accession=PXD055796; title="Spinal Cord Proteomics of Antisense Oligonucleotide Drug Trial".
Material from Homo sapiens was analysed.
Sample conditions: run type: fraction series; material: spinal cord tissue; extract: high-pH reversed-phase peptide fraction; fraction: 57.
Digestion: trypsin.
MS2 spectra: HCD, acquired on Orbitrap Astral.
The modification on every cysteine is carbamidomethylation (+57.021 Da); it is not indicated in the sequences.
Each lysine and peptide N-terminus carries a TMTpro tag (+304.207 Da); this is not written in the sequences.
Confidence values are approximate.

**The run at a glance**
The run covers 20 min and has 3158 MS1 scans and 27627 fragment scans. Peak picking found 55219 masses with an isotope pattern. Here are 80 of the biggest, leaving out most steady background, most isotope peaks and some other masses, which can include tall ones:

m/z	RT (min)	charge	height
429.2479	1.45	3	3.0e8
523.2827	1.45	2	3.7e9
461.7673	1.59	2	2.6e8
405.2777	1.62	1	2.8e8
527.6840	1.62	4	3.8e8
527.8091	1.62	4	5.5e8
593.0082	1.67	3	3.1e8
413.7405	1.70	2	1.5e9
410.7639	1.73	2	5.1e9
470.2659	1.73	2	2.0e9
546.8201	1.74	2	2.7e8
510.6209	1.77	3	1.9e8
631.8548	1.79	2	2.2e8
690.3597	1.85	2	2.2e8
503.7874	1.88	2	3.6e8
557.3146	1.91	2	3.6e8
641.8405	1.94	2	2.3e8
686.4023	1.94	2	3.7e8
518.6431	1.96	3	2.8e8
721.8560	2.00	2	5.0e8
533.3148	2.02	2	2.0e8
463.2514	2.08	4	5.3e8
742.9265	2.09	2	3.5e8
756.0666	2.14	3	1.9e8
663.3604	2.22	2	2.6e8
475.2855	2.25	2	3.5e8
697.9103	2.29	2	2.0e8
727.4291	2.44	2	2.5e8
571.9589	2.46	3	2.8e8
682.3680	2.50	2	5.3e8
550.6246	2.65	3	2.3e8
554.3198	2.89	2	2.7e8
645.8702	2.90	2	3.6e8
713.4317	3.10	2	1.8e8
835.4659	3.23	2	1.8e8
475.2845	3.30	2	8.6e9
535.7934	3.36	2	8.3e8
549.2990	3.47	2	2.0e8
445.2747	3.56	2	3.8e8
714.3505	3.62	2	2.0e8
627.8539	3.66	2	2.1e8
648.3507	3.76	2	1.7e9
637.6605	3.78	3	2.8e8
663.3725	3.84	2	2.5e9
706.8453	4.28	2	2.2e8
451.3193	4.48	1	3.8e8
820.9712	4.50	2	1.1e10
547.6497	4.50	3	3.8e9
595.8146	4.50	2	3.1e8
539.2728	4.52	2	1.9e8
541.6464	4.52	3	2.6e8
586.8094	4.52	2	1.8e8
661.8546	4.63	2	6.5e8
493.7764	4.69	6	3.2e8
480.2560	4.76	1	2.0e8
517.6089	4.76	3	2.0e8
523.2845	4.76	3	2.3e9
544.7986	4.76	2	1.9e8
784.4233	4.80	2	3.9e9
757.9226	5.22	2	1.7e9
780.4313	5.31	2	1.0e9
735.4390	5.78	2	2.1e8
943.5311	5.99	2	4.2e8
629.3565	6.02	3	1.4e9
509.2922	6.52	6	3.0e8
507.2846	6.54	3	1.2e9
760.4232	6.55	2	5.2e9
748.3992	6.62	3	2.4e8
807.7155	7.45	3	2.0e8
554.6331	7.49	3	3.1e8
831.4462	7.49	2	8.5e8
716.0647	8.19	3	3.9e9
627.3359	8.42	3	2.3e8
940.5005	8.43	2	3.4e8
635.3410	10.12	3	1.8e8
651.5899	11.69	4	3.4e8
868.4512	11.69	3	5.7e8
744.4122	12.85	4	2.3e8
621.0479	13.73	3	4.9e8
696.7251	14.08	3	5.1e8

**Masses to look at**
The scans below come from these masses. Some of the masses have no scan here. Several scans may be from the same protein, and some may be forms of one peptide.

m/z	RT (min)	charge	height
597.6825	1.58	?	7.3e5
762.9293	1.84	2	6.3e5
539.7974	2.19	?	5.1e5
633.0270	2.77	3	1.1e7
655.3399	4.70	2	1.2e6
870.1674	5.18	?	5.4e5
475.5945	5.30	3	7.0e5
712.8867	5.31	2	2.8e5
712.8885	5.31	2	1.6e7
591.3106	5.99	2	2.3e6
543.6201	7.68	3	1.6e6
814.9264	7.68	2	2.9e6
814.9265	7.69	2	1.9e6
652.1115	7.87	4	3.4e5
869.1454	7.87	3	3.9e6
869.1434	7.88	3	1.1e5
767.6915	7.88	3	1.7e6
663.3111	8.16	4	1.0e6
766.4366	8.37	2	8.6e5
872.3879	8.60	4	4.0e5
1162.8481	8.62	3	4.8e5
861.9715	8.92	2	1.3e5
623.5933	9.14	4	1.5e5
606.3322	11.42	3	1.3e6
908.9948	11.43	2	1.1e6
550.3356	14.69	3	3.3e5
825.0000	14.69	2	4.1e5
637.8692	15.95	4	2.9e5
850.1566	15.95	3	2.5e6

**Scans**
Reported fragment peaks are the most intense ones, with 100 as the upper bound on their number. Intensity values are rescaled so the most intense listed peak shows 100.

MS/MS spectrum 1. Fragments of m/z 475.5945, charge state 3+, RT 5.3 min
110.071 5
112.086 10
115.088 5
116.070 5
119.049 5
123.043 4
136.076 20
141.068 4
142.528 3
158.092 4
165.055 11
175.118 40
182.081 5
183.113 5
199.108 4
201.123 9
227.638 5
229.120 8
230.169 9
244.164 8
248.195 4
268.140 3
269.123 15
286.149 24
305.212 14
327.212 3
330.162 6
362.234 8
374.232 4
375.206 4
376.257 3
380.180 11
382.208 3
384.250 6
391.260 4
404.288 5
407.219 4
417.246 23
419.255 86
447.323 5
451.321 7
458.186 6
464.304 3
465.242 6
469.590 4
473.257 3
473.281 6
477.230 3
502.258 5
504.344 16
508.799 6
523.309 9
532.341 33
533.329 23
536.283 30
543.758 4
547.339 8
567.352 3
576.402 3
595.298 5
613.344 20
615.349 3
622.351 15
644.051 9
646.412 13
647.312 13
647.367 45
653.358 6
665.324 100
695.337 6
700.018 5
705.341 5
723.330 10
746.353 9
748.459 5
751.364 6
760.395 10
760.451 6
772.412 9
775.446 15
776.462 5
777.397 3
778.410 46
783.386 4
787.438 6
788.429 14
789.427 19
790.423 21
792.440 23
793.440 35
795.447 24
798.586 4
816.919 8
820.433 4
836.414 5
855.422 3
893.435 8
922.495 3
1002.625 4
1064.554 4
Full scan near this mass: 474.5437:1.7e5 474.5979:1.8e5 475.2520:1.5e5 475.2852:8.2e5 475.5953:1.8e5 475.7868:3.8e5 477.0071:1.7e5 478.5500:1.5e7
Plausible peptides:
1. NLDIERPTY: 99%
Assignments: 112.09 (imm(R-NH3)); 136.08 (imm(Y)); 182.08 (y1); 199.11 (int(PT)); 201.12 (int(LD-CO)); 229.12 (int(LD)); 268.14 (int(ER-H2O)); 286.15 (int(ER)); 305.21 (cleaved tag); 380.18 (y3); 391.26 (a1); 419.26 (b1); 469.59 (p-H2O 3+); 504.34 (a2); 532.34 (b2); 536.28 (y4); 613.34 (b8-H2O 2+); 622.35 (b8 2+); 647.31 (y5-H2O); 647.37 (b3); 665.32 (y5); 760.40 (y6-H2O); 760.45 (b4); 778.41 (y6); 893.44 (y7)

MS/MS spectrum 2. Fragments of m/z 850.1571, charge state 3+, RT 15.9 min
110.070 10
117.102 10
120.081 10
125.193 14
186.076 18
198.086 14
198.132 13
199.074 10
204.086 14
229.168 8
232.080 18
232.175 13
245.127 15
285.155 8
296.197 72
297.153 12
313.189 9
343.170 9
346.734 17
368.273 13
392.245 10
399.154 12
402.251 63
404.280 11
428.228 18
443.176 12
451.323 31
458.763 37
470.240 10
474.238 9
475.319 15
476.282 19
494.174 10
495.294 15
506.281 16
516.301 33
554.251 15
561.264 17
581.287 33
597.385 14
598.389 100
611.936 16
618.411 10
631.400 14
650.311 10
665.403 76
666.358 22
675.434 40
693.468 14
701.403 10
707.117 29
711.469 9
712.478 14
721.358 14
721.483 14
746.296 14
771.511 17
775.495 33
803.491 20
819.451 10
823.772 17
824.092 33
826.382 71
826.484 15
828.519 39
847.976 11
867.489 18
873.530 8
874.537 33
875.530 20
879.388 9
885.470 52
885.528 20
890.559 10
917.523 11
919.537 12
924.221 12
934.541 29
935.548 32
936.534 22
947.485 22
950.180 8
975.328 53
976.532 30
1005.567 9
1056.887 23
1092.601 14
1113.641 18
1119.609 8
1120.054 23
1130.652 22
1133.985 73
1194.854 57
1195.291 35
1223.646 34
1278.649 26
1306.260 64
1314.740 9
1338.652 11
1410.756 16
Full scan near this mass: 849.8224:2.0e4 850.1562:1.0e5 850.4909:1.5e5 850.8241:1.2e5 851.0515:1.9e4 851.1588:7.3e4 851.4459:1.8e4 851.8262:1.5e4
Plausible peptides:
1. SLGLQMPVVVQSMYIFK: 99%
Assignments: 120.08 (imm(F)); 392.25 (b1); 451.32 (y1); 598.39 (y2); 675.43 (b4); 701.40 (y9-NH3 2+); 711.47 (y3); 775.50 (a5); 803.49 (b5); 874.54 (y4); 934.54 (b6); 935.55 (b6 isotope); 1005.57 (y5); 1092.60 (y6); 1113.64 (b8-NH3); 1130.65 (b8)

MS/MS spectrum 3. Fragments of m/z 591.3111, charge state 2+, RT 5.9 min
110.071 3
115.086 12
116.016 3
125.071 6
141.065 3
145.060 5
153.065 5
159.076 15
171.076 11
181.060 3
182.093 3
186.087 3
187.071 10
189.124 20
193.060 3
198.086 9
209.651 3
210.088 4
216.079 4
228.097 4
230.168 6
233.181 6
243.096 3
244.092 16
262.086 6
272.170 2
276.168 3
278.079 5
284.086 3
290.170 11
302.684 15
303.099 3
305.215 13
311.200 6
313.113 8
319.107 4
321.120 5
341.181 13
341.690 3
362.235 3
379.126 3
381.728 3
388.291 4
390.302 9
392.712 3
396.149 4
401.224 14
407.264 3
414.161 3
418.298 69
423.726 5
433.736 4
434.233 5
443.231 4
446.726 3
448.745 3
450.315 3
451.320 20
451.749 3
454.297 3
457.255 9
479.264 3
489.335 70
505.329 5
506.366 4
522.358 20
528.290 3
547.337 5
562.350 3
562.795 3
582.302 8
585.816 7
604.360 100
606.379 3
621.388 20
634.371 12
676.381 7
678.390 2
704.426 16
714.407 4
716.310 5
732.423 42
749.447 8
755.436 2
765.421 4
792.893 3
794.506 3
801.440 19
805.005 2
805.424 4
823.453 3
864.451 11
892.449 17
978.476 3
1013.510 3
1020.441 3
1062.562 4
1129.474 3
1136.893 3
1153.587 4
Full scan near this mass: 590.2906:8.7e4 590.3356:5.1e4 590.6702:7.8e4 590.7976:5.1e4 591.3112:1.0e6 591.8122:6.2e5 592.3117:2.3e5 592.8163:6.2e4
Plausible peptides:
1. LADQCTGL: 95%
Assignments: 189.12 (y2); 290.17 (y3); 305.22 (cleaved tag); 319.11 (int(CTG)); 390.30 (a1); 418.30 (b1); 489.34 (b2); 582.30 (p-H2O 2+); 604.36 (b3); 704.43 (a4); 714.41 (b4-H2O); 732.42 (b4); 864.45 (a5); 892.45 (b5)

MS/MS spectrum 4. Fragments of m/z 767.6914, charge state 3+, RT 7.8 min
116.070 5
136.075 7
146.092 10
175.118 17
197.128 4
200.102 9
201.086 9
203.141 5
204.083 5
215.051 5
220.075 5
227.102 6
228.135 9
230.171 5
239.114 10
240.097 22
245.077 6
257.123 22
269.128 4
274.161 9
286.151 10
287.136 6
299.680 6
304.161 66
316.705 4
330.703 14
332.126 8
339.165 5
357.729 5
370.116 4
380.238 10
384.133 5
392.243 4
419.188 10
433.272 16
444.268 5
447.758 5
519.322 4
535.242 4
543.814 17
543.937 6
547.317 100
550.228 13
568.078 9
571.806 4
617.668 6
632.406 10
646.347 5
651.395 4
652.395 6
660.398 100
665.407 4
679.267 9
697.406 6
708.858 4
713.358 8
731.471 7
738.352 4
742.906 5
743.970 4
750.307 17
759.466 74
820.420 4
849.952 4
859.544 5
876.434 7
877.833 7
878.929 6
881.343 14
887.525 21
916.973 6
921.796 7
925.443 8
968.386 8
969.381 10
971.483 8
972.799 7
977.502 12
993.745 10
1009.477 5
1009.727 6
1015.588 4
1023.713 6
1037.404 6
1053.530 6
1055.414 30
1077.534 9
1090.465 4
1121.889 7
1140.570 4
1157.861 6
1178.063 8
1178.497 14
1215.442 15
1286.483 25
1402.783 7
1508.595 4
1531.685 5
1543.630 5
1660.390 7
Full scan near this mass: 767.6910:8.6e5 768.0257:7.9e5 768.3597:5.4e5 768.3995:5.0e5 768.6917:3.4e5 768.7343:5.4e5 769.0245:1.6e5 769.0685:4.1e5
Plausible peptides:
1. QNLVQQACSSMAEMDER: 99%
Assignments: 175.12 (y1); 200.10 (int(QA)); 201.09 (int(AE)); 228.14 (int(NL)); 245.08 (int(DE)); 257.12 (int(QQ)); 286.15 (y2-H2O); 287.14 (y2-NH3); 304.16 (y2); 332.13 (int(MAE)); 419.19 (y3); 433.27 (b1); 519.32 (a2); 547.32 (b2); 550.23 (y4); 632.41 (a3); 660.40 (b3); 679.27 (y5); 731.47 (a4); 750.31 (y6); 759.47 (b4); 881.34 (y7); 887.53 (b5); 968.39 (y8); 969.38 (y8 isotope); 1015.59 (b6); 1037.40 (y9-H2O); 1055.41 (y9); 1215.44 (y10); 1286.48 (y11)

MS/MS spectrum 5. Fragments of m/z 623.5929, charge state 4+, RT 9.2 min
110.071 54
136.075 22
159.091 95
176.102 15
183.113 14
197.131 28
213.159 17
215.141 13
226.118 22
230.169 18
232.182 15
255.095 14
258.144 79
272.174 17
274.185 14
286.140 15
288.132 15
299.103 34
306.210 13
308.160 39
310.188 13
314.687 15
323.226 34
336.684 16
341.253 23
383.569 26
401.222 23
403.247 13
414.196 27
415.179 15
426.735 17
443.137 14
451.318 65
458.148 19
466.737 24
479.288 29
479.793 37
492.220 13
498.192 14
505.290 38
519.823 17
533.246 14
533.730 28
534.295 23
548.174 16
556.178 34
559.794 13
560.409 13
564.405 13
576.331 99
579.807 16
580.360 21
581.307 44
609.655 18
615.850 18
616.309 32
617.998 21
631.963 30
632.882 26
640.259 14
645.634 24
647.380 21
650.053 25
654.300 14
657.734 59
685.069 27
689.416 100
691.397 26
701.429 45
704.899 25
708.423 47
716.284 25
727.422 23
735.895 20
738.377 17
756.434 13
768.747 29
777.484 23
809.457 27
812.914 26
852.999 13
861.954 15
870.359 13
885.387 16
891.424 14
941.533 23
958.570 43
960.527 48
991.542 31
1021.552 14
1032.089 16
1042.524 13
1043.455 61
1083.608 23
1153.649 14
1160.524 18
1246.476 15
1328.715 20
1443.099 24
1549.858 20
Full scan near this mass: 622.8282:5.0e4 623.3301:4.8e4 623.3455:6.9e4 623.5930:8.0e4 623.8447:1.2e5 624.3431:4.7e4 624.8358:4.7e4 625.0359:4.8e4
Plausible peptides:
1. EAAIWELEERHLQEK via the M+2 peak: 80%
2. EAAIWELEERHLQ[+0.9840]EK via the M+1 peak: 10%
Assignments under the best match: 110.07 (imm(H)); 159.09 (imm(W)); 451.32 (y1); 479.79 (y5 2+); 505.29 (b2); 576.33 (b3); 580.36 (y2); 689.42 (b4); 691.40 (y3-NH3); 708.42 (y3); 941.53 (y5-NH3); 958.57 (y5)

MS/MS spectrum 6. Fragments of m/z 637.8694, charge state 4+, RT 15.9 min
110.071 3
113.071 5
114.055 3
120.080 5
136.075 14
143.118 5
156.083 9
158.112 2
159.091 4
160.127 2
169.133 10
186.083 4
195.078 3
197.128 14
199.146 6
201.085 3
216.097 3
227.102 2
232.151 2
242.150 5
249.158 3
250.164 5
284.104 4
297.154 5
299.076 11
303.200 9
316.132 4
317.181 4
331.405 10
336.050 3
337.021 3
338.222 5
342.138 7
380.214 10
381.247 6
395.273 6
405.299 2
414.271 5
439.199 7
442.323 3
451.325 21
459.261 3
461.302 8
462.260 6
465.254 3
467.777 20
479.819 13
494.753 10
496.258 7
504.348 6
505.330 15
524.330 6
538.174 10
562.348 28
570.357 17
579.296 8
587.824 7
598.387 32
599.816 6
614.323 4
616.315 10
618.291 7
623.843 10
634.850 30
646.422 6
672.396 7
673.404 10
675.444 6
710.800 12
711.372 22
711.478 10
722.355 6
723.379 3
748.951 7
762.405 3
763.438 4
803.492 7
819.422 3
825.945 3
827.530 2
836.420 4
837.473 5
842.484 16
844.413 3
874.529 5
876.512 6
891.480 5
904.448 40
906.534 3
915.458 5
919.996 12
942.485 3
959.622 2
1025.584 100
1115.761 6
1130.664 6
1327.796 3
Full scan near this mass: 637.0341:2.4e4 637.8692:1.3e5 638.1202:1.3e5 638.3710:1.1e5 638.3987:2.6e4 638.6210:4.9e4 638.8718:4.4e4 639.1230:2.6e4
Same neutral mass as scan 2, in a different charge state and at about the same time. Recurring here: scan 2's b4, b5, b8, y1, y2, y3 and y4.
Plausible peptides:
1. SLGLQMPVVVQSMYIFK: 99%
Assignments: 120.08 (imm(F)); 136.08 (imm(Y)); 451.33 (y1); 505.33 (b2); 562.35 (b3); 598.39 (y2); 675.44 (b4); 711.48 (y3); 803.49 (b5); 874.53 (y4); 1130.66 (b8)

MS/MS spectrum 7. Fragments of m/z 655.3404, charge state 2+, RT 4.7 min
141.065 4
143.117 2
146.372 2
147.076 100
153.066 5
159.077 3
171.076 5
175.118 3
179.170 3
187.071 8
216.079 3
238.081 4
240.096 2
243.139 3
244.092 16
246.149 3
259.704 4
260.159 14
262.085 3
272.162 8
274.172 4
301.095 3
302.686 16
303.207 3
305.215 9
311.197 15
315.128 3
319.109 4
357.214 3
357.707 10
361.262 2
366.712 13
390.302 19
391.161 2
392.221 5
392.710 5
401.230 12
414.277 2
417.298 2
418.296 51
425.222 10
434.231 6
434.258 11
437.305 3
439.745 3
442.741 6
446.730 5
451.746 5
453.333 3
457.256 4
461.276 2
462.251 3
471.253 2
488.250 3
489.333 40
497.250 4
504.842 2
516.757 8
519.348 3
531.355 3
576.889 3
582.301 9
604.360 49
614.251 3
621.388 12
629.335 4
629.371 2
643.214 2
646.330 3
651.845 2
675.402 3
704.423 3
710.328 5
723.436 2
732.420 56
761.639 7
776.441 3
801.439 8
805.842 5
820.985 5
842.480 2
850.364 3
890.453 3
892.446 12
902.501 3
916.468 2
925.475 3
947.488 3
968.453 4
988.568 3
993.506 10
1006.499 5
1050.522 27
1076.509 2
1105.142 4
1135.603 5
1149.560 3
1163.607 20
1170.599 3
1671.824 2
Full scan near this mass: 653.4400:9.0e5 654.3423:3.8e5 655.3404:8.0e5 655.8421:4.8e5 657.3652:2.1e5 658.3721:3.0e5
Compared with scan 3, the neutral mass is about 128.06 Da heavier. Recurring here: scan 3's b1, b2, b3, b4 and b5.
Plausible peptides:
1. LADQCTGLQ: 99%
Assignments: 141.07 (int(TG-H2O)); 147.08 (y1); 159.08 (int(TG)); 187.07 (int(AD)); 244.09 (int(DQ)); 260.16 (y2); 262.09 (int(CT)); 272.16 (int(TGL)); 301.10 (int(CTG-H2O)); 305.22 (cleaved tag); 315.13 (int(ADQ)); 319.11 (int(CTG)); 390.30 (a1); 418.30 (b1); 489.33 (b2); 604.36 (b3); 646.33 (p-H2O 2+); 704.42 (a4); 732.42 (b4); 892.45 (b5); 993.51 (b6); 1050.52 (b7); 1135.60 (a8); 1163.61 (b8)

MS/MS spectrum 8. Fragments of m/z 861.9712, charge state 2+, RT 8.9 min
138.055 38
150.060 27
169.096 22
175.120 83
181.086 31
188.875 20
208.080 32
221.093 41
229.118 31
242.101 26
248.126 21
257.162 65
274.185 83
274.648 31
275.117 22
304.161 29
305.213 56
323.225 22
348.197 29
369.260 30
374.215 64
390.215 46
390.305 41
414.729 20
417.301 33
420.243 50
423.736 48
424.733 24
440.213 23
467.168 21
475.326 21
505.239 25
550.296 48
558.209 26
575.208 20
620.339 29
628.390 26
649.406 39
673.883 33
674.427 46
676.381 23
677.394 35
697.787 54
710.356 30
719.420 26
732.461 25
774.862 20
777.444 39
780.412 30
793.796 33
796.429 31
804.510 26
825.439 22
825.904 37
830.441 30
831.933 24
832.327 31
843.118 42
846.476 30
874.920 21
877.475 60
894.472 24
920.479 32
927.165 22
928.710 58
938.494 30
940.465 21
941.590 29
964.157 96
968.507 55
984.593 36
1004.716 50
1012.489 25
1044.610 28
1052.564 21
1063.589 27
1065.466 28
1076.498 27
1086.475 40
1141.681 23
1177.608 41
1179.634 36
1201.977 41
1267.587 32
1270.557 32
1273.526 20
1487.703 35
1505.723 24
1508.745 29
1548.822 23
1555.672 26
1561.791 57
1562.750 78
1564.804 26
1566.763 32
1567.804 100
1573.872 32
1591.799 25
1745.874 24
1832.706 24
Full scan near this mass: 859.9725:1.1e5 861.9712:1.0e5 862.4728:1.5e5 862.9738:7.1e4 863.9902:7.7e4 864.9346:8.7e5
Plausible peptides:
1. GLQAGDVVEFEVR: 65%
2. something else: 35%
Assignments: 175.12 (y1); 257.16 (y2-NH3); 274.19 (y2); 305.21 (cleaved tag); 475.33 (b2); 550.30 (y4); 674.43 (b4); 846.48 (b6); 877.48 (y7); 1044.61 (b8); 1548.82 (b12)

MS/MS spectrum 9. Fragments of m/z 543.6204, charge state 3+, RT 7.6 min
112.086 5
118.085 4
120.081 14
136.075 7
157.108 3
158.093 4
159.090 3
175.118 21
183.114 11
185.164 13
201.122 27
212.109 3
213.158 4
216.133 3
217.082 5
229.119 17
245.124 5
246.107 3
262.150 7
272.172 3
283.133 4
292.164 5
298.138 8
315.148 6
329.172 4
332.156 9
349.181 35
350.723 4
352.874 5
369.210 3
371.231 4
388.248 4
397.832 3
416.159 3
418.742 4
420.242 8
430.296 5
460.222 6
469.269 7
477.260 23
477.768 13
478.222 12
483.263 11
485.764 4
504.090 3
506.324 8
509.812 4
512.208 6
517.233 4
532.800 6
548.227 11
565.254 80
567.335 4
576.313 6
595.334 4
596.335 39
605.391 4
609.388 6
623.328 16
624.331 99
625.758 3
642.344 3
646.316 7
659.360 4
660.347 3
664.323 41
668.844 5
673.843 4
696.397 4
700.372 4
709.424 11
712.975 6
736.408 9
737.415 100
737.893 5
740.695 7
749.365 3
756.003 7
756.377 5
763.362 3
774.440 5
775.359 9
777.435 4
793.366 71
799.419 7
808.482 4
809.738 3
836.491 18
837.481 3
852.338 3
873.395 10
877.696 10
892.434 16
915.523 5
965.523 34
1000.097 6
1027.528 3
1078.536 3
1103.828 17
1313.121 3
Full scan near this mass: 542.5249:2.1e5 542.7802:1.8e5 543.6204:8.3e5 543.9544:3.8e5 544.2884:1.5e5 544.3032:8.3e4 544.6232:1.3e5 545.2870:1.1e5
Plausible peptides:
1. DGFLVEVSESSR: 99%
Assignments: 112.09 (imm(R-NH3)); 120.08 (imm(F)); 157.11 (y1-H2O); 158.09 (y1-NH3); 175.12 (y1); 185.16 (int(LV-CO)); 201.12 (int(VE-CO)); 213.16 (int(LV)); 217.08 (int(SE)); 229.12 (int(VE)); 245.12 (y2-NH3); 262.15 (y2); 283.13 (y5 2+); 332.16 (y3-NH3); 349.18 (y3); 420.24 (b1); 477.26 (b2); 478.22 (y4); 548.23 (y5-NH3); 565.25 (y5); 596.34 (a3); 624.33 (b3); 646.32 (y6-H2O); 664.32 (y6); 737.42 (b4); 775.36 (y7-H2O); 793.37 (y7); 808.48 (a5); 836.49 (b5); 892.43 (y8); 965.52 (b6)

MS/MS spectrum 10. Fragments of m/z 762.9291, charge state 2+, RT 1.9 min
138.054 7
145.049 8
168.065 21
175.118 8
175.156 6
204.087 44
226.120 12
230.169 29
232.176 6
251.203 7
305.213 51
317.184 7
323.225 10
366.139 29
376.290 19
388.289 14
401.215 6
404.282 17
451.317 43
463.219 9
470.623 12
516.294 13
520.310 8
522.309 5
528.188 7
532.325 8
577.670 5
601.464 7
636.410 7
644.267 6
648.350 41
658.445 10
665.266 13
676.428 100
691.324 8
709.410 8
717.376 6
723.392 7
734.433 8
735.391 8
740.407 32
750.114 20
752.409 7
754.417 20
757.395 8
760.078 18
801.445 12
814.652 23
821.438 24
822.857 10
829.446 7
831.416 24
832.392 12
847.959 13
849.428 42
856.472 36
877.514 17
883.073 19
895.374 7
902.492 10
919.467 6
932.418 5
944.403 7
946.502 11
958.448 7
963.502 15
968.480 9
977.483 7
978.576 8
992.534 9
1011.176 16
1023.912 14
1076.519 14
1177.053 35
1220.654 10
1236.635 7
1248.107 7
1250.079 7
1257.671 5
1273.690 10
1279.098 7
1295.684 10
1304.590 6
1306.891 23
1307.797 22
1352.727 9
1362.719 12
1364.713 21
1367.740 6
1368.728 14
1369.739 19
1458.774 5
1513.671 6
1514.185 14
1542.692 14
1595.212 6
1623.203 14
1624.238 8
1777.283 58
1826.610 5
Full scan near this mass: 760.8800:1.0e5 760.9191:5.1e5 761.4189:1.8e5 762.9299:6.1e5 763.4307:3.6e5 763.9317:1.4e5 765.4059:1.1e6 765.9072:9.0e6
Plausible peptides:
1. VEDSNPQK: 99%
Assignments: 305.21 (cleaved tag); 376.29 (a1); 404.28 (b1); 451.32 (y1); 648.35 (b3); 676.43 (y3); 717.38 (b4-H2O); 735.39 (b4); 754.42 (p-NH3 2+); 821.44 (a5); 831.42 (b5-H2O); 832.39 (b5-NH3); 849.43 (b5); 877.51 (y5); 992.53 (y6)

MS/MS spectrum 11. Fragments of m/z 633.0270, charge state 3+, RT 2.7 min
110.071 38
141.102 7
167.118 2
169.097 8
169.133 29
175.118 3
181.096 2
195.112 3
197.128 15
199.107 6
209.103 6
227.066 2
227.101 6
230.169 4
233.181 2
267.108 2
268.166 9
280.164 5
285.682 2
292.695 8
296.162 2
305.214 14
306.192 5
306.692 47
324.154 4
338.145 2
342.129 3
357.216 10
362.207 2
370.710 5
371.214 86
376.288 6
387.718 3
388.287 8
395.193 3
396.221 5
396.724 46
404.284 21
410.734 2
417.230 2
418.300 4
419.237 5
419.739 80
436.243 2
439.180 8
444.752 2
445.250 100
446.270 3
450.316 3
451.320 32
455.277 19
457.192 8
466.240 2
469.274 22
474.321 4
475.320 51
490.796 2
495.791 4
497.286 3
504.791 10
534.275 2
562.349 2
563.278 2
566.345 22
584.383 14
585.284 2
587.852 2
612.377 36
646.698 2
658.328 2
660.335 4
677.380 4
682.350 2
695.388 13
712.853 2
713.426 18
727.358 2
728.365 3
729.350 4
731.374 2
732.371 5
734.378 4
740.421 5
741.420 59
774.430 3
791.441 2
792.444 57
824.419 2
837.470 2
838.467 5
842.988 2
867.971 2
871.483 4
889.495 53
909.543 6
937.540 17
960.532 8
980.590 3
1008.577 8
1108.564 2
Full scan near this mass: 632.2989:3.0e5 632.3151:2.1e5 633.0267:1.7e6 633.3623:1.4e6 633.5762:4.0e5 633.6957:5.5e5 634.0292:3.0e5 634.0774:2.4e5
Plausible peptides:
1. VAHEPVAPPEDK: 99%
Assignments: 110.07 (imm(H)); 141.10 (int(AP-CO)); 167.12 (int(PP-CO)); 169.10 (int(AP)); 169.13 (int(PV-CO)); 195.11 (int(PP)); 197.13 (int(PV)); 199.11 (int(EP-CO)); 209.10 (int(AH)); 227.10 (int(EP)); 267.11 (int(HE)); 268.17 (int(PVA)); 305.21 (cleaved tag); 306.69 (b3 2+); 324.15 (int(PPE)); 338.15 (int(AHE)); 342.13 (int(PED)); 362.21 (b4-H2O 2+); 371.21 (b4 2+); 376.29 (a1); 387.72 (y4-H2O 2+); 395.19 (int(APPE)); 396.72 (y4 2+); 404.28 (b1); 410.73 (b5-H2O 2+); 419.74 (b5 2+); 436.24 (y5-H2O 2+); 439.18 (int(PPED)); 445.25 (y5 2+); 451.32 (y1); 469.27 (b6 2+); 475.32 (b2); 495.79 (b7-H2O 2+); 504.79 (b7 2+); 566.35 (y2); 584.38 (a3); 612.38 (b3); 677.38 (y3-H2O); 695.39 (y3); 713.43 (a4); 741.42 (b4); 774.43 (y4-H2O); 792.44 (y4); 838.47 (b5); 871.48 (y5-H2O); 889.50 (y5); 909.54 (a6); 937.54 (b6); 960.53 (y6); 1008.58 (b7)

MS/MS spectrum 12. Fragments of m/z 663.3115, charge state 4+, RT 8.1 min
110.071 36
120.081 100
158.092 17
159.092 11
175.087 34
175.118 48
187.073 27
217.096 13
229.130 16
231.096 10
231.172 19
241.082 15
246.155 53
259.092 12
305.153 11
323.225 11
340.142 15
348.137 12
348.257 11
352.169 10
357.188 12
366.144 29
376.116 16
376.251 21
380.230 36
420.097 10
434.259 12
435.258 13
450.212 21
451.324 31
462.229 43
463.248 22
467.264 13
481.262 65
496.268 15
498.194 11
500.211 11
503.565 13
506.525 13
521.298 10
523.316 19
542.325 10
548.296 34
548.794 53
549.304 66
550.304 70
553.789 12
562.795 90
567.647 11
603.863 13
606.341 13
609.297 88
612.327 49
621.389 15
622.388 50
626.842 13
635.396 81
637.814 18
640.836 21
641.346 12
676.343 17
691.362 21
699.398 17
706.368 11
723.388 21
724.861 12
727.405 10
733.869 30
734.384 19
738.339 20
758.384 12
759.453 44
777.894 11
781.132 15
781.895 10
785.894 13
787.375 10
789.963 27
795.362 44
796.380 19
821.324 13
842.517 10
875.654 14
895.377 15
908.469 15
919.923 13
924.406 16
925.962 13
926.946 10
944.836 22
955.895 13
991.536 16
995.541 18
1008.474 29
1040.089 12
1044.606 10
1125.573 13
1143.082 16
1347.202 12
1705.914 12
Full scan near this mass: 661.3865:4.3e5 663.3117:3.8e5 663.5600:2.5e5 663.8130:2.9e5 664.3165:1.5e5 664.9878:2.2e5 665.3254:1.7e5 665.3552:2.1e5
Plausible peptides:
1. AFVHW[+15.9949]YVGEGMEEGEFSEAR: 99%
Assignments: 110.07 (imm(H)); 120.08 (imm(F)); 158.09 (y1-NH3); 159.09 (imm(W)); 175.12 (y1); 229.13 (y2-NH3); 231.10 (int(EE-CO)); 241.08 (int(EE-H2O)); 246.16 (y2); 259.09 (int(EE)); 305.15 (y5 2+); 340.14 (int(HW[+15.9949])); 348.26 (a1); 357.19 (y3-H2O); 366.14 (int(W[+15.9949]Y)); 376.25 (b1); 380.23 (b4 2+); 462.23 (y4); 481.26 (b5 2+); 523.32 (b2); 553.79 (b6-H2O 2+); 562.80 (b6 2+); 609.30 (y5); 612.33 (b7 2+); 622.39 (b3); 640.84 (b8 2+); 724.86 (b10-H2O 2+); 733.87 (b10 2+); 738.34 (y6); 759.45 (b4); 795.36 (y7); 924.41 (y8)

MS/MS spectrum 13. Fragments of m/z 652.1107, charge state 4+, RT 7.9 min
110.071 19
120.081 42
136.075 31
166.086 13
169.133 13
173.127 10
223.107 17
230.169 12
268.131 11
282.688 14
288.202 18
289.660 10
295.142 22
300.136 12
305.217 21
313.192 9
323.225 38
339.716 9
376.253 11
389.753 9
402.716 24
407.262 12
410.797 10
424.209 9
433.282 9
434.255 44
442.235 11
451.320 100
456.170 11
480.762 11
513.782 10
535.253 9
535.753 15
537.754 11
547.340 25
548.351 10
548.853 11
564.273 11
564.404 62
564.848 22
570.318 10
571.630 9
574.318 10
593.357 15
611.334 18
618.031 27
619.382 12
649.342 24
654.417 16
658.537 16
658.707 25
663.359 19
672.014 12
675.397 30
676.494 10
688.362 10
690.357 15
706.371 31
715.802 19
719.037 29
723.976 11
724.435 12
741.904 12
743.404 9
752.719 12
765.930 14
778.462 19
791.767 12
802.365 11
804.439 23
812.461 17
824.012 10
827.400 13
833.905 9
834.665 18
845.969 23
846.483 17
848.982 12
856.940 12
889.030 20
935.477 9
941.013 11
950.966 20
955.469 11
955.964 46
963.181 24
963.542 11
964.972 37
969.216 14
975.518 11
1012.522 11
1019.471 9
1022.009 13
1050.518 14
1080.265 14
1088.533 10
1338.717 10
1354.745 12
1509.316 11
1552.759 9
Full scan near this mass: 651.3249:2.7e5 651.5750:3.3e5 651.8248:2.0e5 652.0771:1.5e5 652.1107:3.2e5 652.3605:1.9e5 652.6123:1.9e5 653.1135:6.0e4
Plausible peptides:
1. ELQEMDKDDESLIK: 99%
Assignments: 434.26 (b1); 451.32 (y1); 547.34 (b2); 564.40 (y2); 663.36 (int(DKD)); 675.40 (b3); 741.90 (b7 2+); 778.46 (y8 2+); 804.44 (b4); 856.94 (b9 2+); 935.48 (b5); 955.96 (b11-H2O 2+); 964.97 (b11 2+); 1012.52 (b12-H2O 2+); 1050.52 (b6)

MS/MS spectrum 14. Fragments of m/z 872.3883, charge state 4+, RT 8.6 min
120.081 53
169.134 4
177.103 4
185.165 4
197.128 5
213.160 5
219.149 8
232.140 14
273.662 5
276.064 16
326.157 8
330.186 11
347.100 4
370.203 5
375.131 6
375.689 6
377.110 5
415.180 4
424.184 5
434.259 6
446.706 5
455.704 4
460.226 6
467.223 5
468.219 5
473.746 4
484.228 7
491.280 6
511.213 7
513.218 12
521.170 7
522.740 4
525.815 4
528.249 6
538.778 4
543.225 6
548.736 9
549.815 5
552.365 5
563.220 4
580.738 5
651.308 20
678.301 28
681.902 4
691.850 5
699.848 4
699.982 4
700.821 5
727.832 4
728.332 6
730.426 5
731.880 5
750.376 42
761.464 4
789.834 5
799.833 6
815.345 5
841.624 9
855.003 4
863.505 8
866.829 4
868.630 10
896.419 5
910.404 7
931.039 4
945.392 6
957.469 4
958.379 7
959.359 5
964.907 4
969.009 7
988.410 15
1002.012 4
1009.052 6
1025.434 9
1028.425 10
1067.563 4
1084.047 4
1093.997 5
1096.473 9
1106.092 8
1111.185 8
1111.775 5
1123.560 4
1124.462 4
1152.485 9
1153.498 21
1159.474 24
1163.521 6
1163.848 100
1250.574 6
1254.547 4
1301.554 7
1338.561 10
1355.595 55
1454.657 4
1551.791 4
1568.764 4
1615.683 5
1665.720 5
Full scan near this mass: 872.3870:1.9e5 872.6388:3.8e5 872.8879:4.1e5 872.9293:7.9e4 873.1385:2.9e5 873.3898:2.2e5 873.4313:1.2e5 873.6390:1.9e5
Plausible peptides:
1. EGCVCDAGFVLSGDTCVPVGQCGCLHDGR: 99%
Assignments: 120.08 (imm(F)); 232.14 (y2); 347.10 (int(CDA)); 375.13 (int(VCD)); 377.11 (int(DTC)); 434.26 (b1); 484.23 (y4); 491.28 (b2); 543.23 (y9-NH3 2+); 651.31 (b3); 678.30 (y12 2+); 727.83 (y13 2+); 728.33 (y13 2+ isotope); 750.38 (b4); 910.40 (b5); 1025.43 (b6); 1094.00 (y20 2+); 1096.47 (b7); 1153.50 (b8); 1159.47 (y10); 1338.56 (y12-NH3); 1355.60 (y12); 1454.66 (y13)

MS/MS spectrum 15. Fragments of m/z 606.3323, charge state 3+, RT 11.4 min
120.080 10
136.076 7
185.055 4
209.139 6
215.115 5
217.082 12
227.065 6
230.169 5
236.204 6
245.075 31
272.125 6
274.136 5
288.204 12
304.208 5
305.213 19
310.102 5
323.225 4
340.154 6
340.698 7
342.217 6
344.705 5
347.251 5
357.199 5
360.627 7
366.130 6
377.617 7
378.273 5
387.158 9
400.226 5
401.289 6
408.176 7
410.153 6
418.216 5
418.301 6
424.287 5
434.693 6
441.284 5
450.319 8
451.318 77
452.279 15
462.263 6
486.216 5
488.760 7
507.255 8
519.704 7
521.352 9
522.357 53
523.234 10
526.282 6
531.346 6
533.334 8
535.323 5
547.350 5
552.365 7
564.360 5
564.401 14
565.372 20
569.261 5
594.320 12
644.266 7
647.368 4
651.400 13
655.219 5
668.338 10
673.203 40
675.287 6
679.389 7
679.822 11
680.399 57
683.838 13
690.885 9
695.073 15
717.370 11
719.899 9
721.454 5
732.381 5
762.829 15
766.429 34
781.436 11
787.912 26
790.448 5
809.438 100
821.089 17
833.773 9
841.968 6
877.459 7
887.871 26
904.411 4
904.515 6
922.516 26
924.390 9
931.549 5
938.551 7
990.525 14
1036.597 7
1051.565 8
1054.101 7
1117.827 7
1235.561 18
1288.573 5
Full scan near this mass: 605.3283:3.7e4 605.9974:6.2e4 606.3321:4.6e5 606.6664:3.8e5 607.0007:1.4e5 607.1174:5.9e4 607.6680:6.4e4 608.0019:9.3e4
Plausible peptides:
1. FLDELEDEAK: 99%
Assignments: 120.08 (imm(F)); 305.21 (cleaved tag); 424.29 (a1); 451.32 (y1); 452.28 (b1); 522.36 (y2); 547.35 (b2-H2O); 565.37 (b2); 651.40 (y3); 680.40 (b3); 766.43 (y4); 809.44 (b4); 877.46 (y5-H2O); 904.52 (b5-H2O); 922.52 (b5); 990.53 (y6-H2O); 1051.57 (b6)

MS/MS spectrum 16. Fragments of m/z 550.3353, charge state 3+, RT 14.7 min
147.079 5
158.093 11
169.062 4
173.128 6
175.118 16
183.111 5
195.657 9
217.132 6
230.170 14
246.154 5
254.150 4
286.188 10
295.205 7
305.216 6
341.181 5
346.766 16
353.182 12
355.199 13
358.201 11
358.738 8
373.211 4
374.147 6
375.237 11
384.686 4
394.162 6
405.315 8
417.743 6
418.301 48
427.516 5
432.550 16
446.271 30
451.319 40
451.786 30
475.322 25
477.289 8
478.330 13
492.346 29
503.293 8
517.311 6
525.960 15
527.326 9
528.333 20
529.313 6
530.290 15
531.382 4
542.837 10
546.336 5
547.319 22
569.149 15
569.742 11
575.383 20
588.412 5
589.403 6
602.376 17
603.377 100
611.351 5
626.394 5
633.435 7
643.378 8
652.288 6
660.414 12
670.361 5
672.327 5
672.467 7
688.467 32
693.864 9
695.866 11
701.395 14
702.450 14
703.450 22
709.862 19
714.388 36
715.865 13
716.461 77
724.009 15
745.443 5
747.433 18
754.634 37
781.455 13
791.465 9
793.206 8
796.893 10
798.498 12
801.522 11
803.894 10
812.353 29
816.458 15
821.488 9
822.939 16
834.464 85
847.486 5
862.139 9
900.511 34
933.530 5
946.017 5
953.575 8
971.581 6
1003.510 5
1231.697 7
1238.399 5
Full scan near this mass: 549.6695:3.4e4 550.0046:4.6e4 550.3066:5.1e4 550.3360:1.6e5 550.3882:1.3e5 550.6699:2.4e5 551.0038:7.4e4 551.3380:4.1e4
Plausible peptides:
1. IGQIVSSITASLR: 99%
Assignments: 158.09 (y1-NH3); 175.12 (y1); 305.22 (cleaved tag); 375.24 (y3); 417.74 (y8 2+); 418.30 (b1); 446.27 (y4); 475.32 (b2); 529.31 (y5-H2O); 530.29 (y5-NH3); 547.32 (y5); 575.38 (a3); 603.38 (b3); 643.38 (y6-NH3); 688.47 (a4); 716.46 (b4); 747.43 (y7); 798.50 (b5-NH3); 816.46 (y8-H2O); 834.46 (y8); 933.53 (y9); 971.58 (b7-H2O); 1231.70 (y12)

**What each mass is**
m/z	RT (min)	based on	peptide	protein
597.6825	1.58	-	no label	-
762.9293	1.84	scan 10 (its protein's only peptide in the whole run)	VEDSNPQK	THYN1 (rests on one peptide)
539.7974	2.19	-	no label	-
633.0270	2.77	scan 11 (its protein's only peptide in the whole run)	VAHEPVAPPEDK	CDS2 (rests on one peptide)
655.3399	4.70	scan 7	LADQCTGLQ	TUBA1A (or a close relative)
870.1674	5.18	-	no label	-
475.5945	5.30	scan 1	NLDIERPTY	TUBA1A (or a close relative)
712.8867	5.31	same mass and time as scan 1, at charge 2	NLDIERPTY	TUBA1A (or a close relative)
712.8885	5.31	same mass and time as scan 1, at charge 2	NLDIERPTY	TUBA1A (or a close relative)
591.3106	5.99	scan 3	LADQCTGL	TUBA1A (or a close relative)
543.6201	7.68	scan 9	DGFLVEVSESSR	ABR
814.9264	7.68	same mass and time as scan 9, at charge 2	DGFLVEVSESSR	ABR
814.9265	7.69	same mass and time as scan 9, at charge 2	DGFLVEVSESSR	ABR
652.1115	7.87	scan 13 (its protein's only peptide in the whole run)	ELQEMDKDDESLIK	ARHGDIB (rests on one peptide)
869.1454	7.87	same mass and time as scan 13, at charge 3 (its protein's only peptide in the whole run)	ELQEMDKDDESLIK	ARHGDIB (rests on one peptide)
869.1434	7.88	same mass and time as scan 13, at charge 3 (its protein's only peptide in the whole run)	ELQEMDKDDESLIK	ARHGDIB (rests on one peptide)
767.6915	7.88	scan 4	QNLVQQACSSMAEMDER	LRSAM1
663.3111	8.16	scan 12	AFVHW[+15.9949]YVGEGMEEGEFSEAR	TUBA1A (or a close relative)
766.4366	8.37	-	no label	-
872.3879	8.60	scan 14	EGCVCDAGFVLSGDTCVPVGQCGCLHDGR	FCGBP
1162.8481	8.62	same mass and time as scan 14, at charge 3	EGCVCDAGFVLSGDTCVPVGQCGCLHDGR	FCGBP
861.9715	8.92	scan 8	GLQAGDVVEFEVR (uncertain)	FCGBP, if the peptide is right
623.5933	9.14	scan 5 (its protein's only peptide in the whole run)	EAAIWELEERHLQEK via the M+2 peak (uncertain)	SLK (rests on one peptide)
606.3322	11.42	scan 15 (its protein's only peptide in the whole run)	FLDELEDEAK	COA3 (rests on one peptide)
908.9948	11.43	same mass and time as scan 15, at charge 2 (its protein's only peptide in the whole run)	FLDELEDEAK	COA3 (rests on one peptide)
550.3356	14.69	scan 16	IGQIVSSITASLR	TUBA1A (or a close relative)
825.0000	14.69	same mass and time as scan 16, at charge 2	IGQIVSSITASLR	TUBA1A (or a close relative)
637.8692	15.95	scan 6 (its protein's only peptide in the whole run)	SLGLQMPVVVQSMYIFK	PHYHD1 (rests on one peptide)
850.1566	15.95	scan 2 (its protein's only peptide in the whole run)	SLGLQMPVVVQSMYIFK	PHYHD1 (rests on one peptide)

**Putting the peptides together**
- Scans 1, 3, 7, 12 and 16: 5 peptides of Tubulin alpha-1A chain (TUBA1A, Q71U36). These scans cover residues 125-133, 216-224, 231-243 and 403-422 of its 451 residues. Each could also come from a close relative.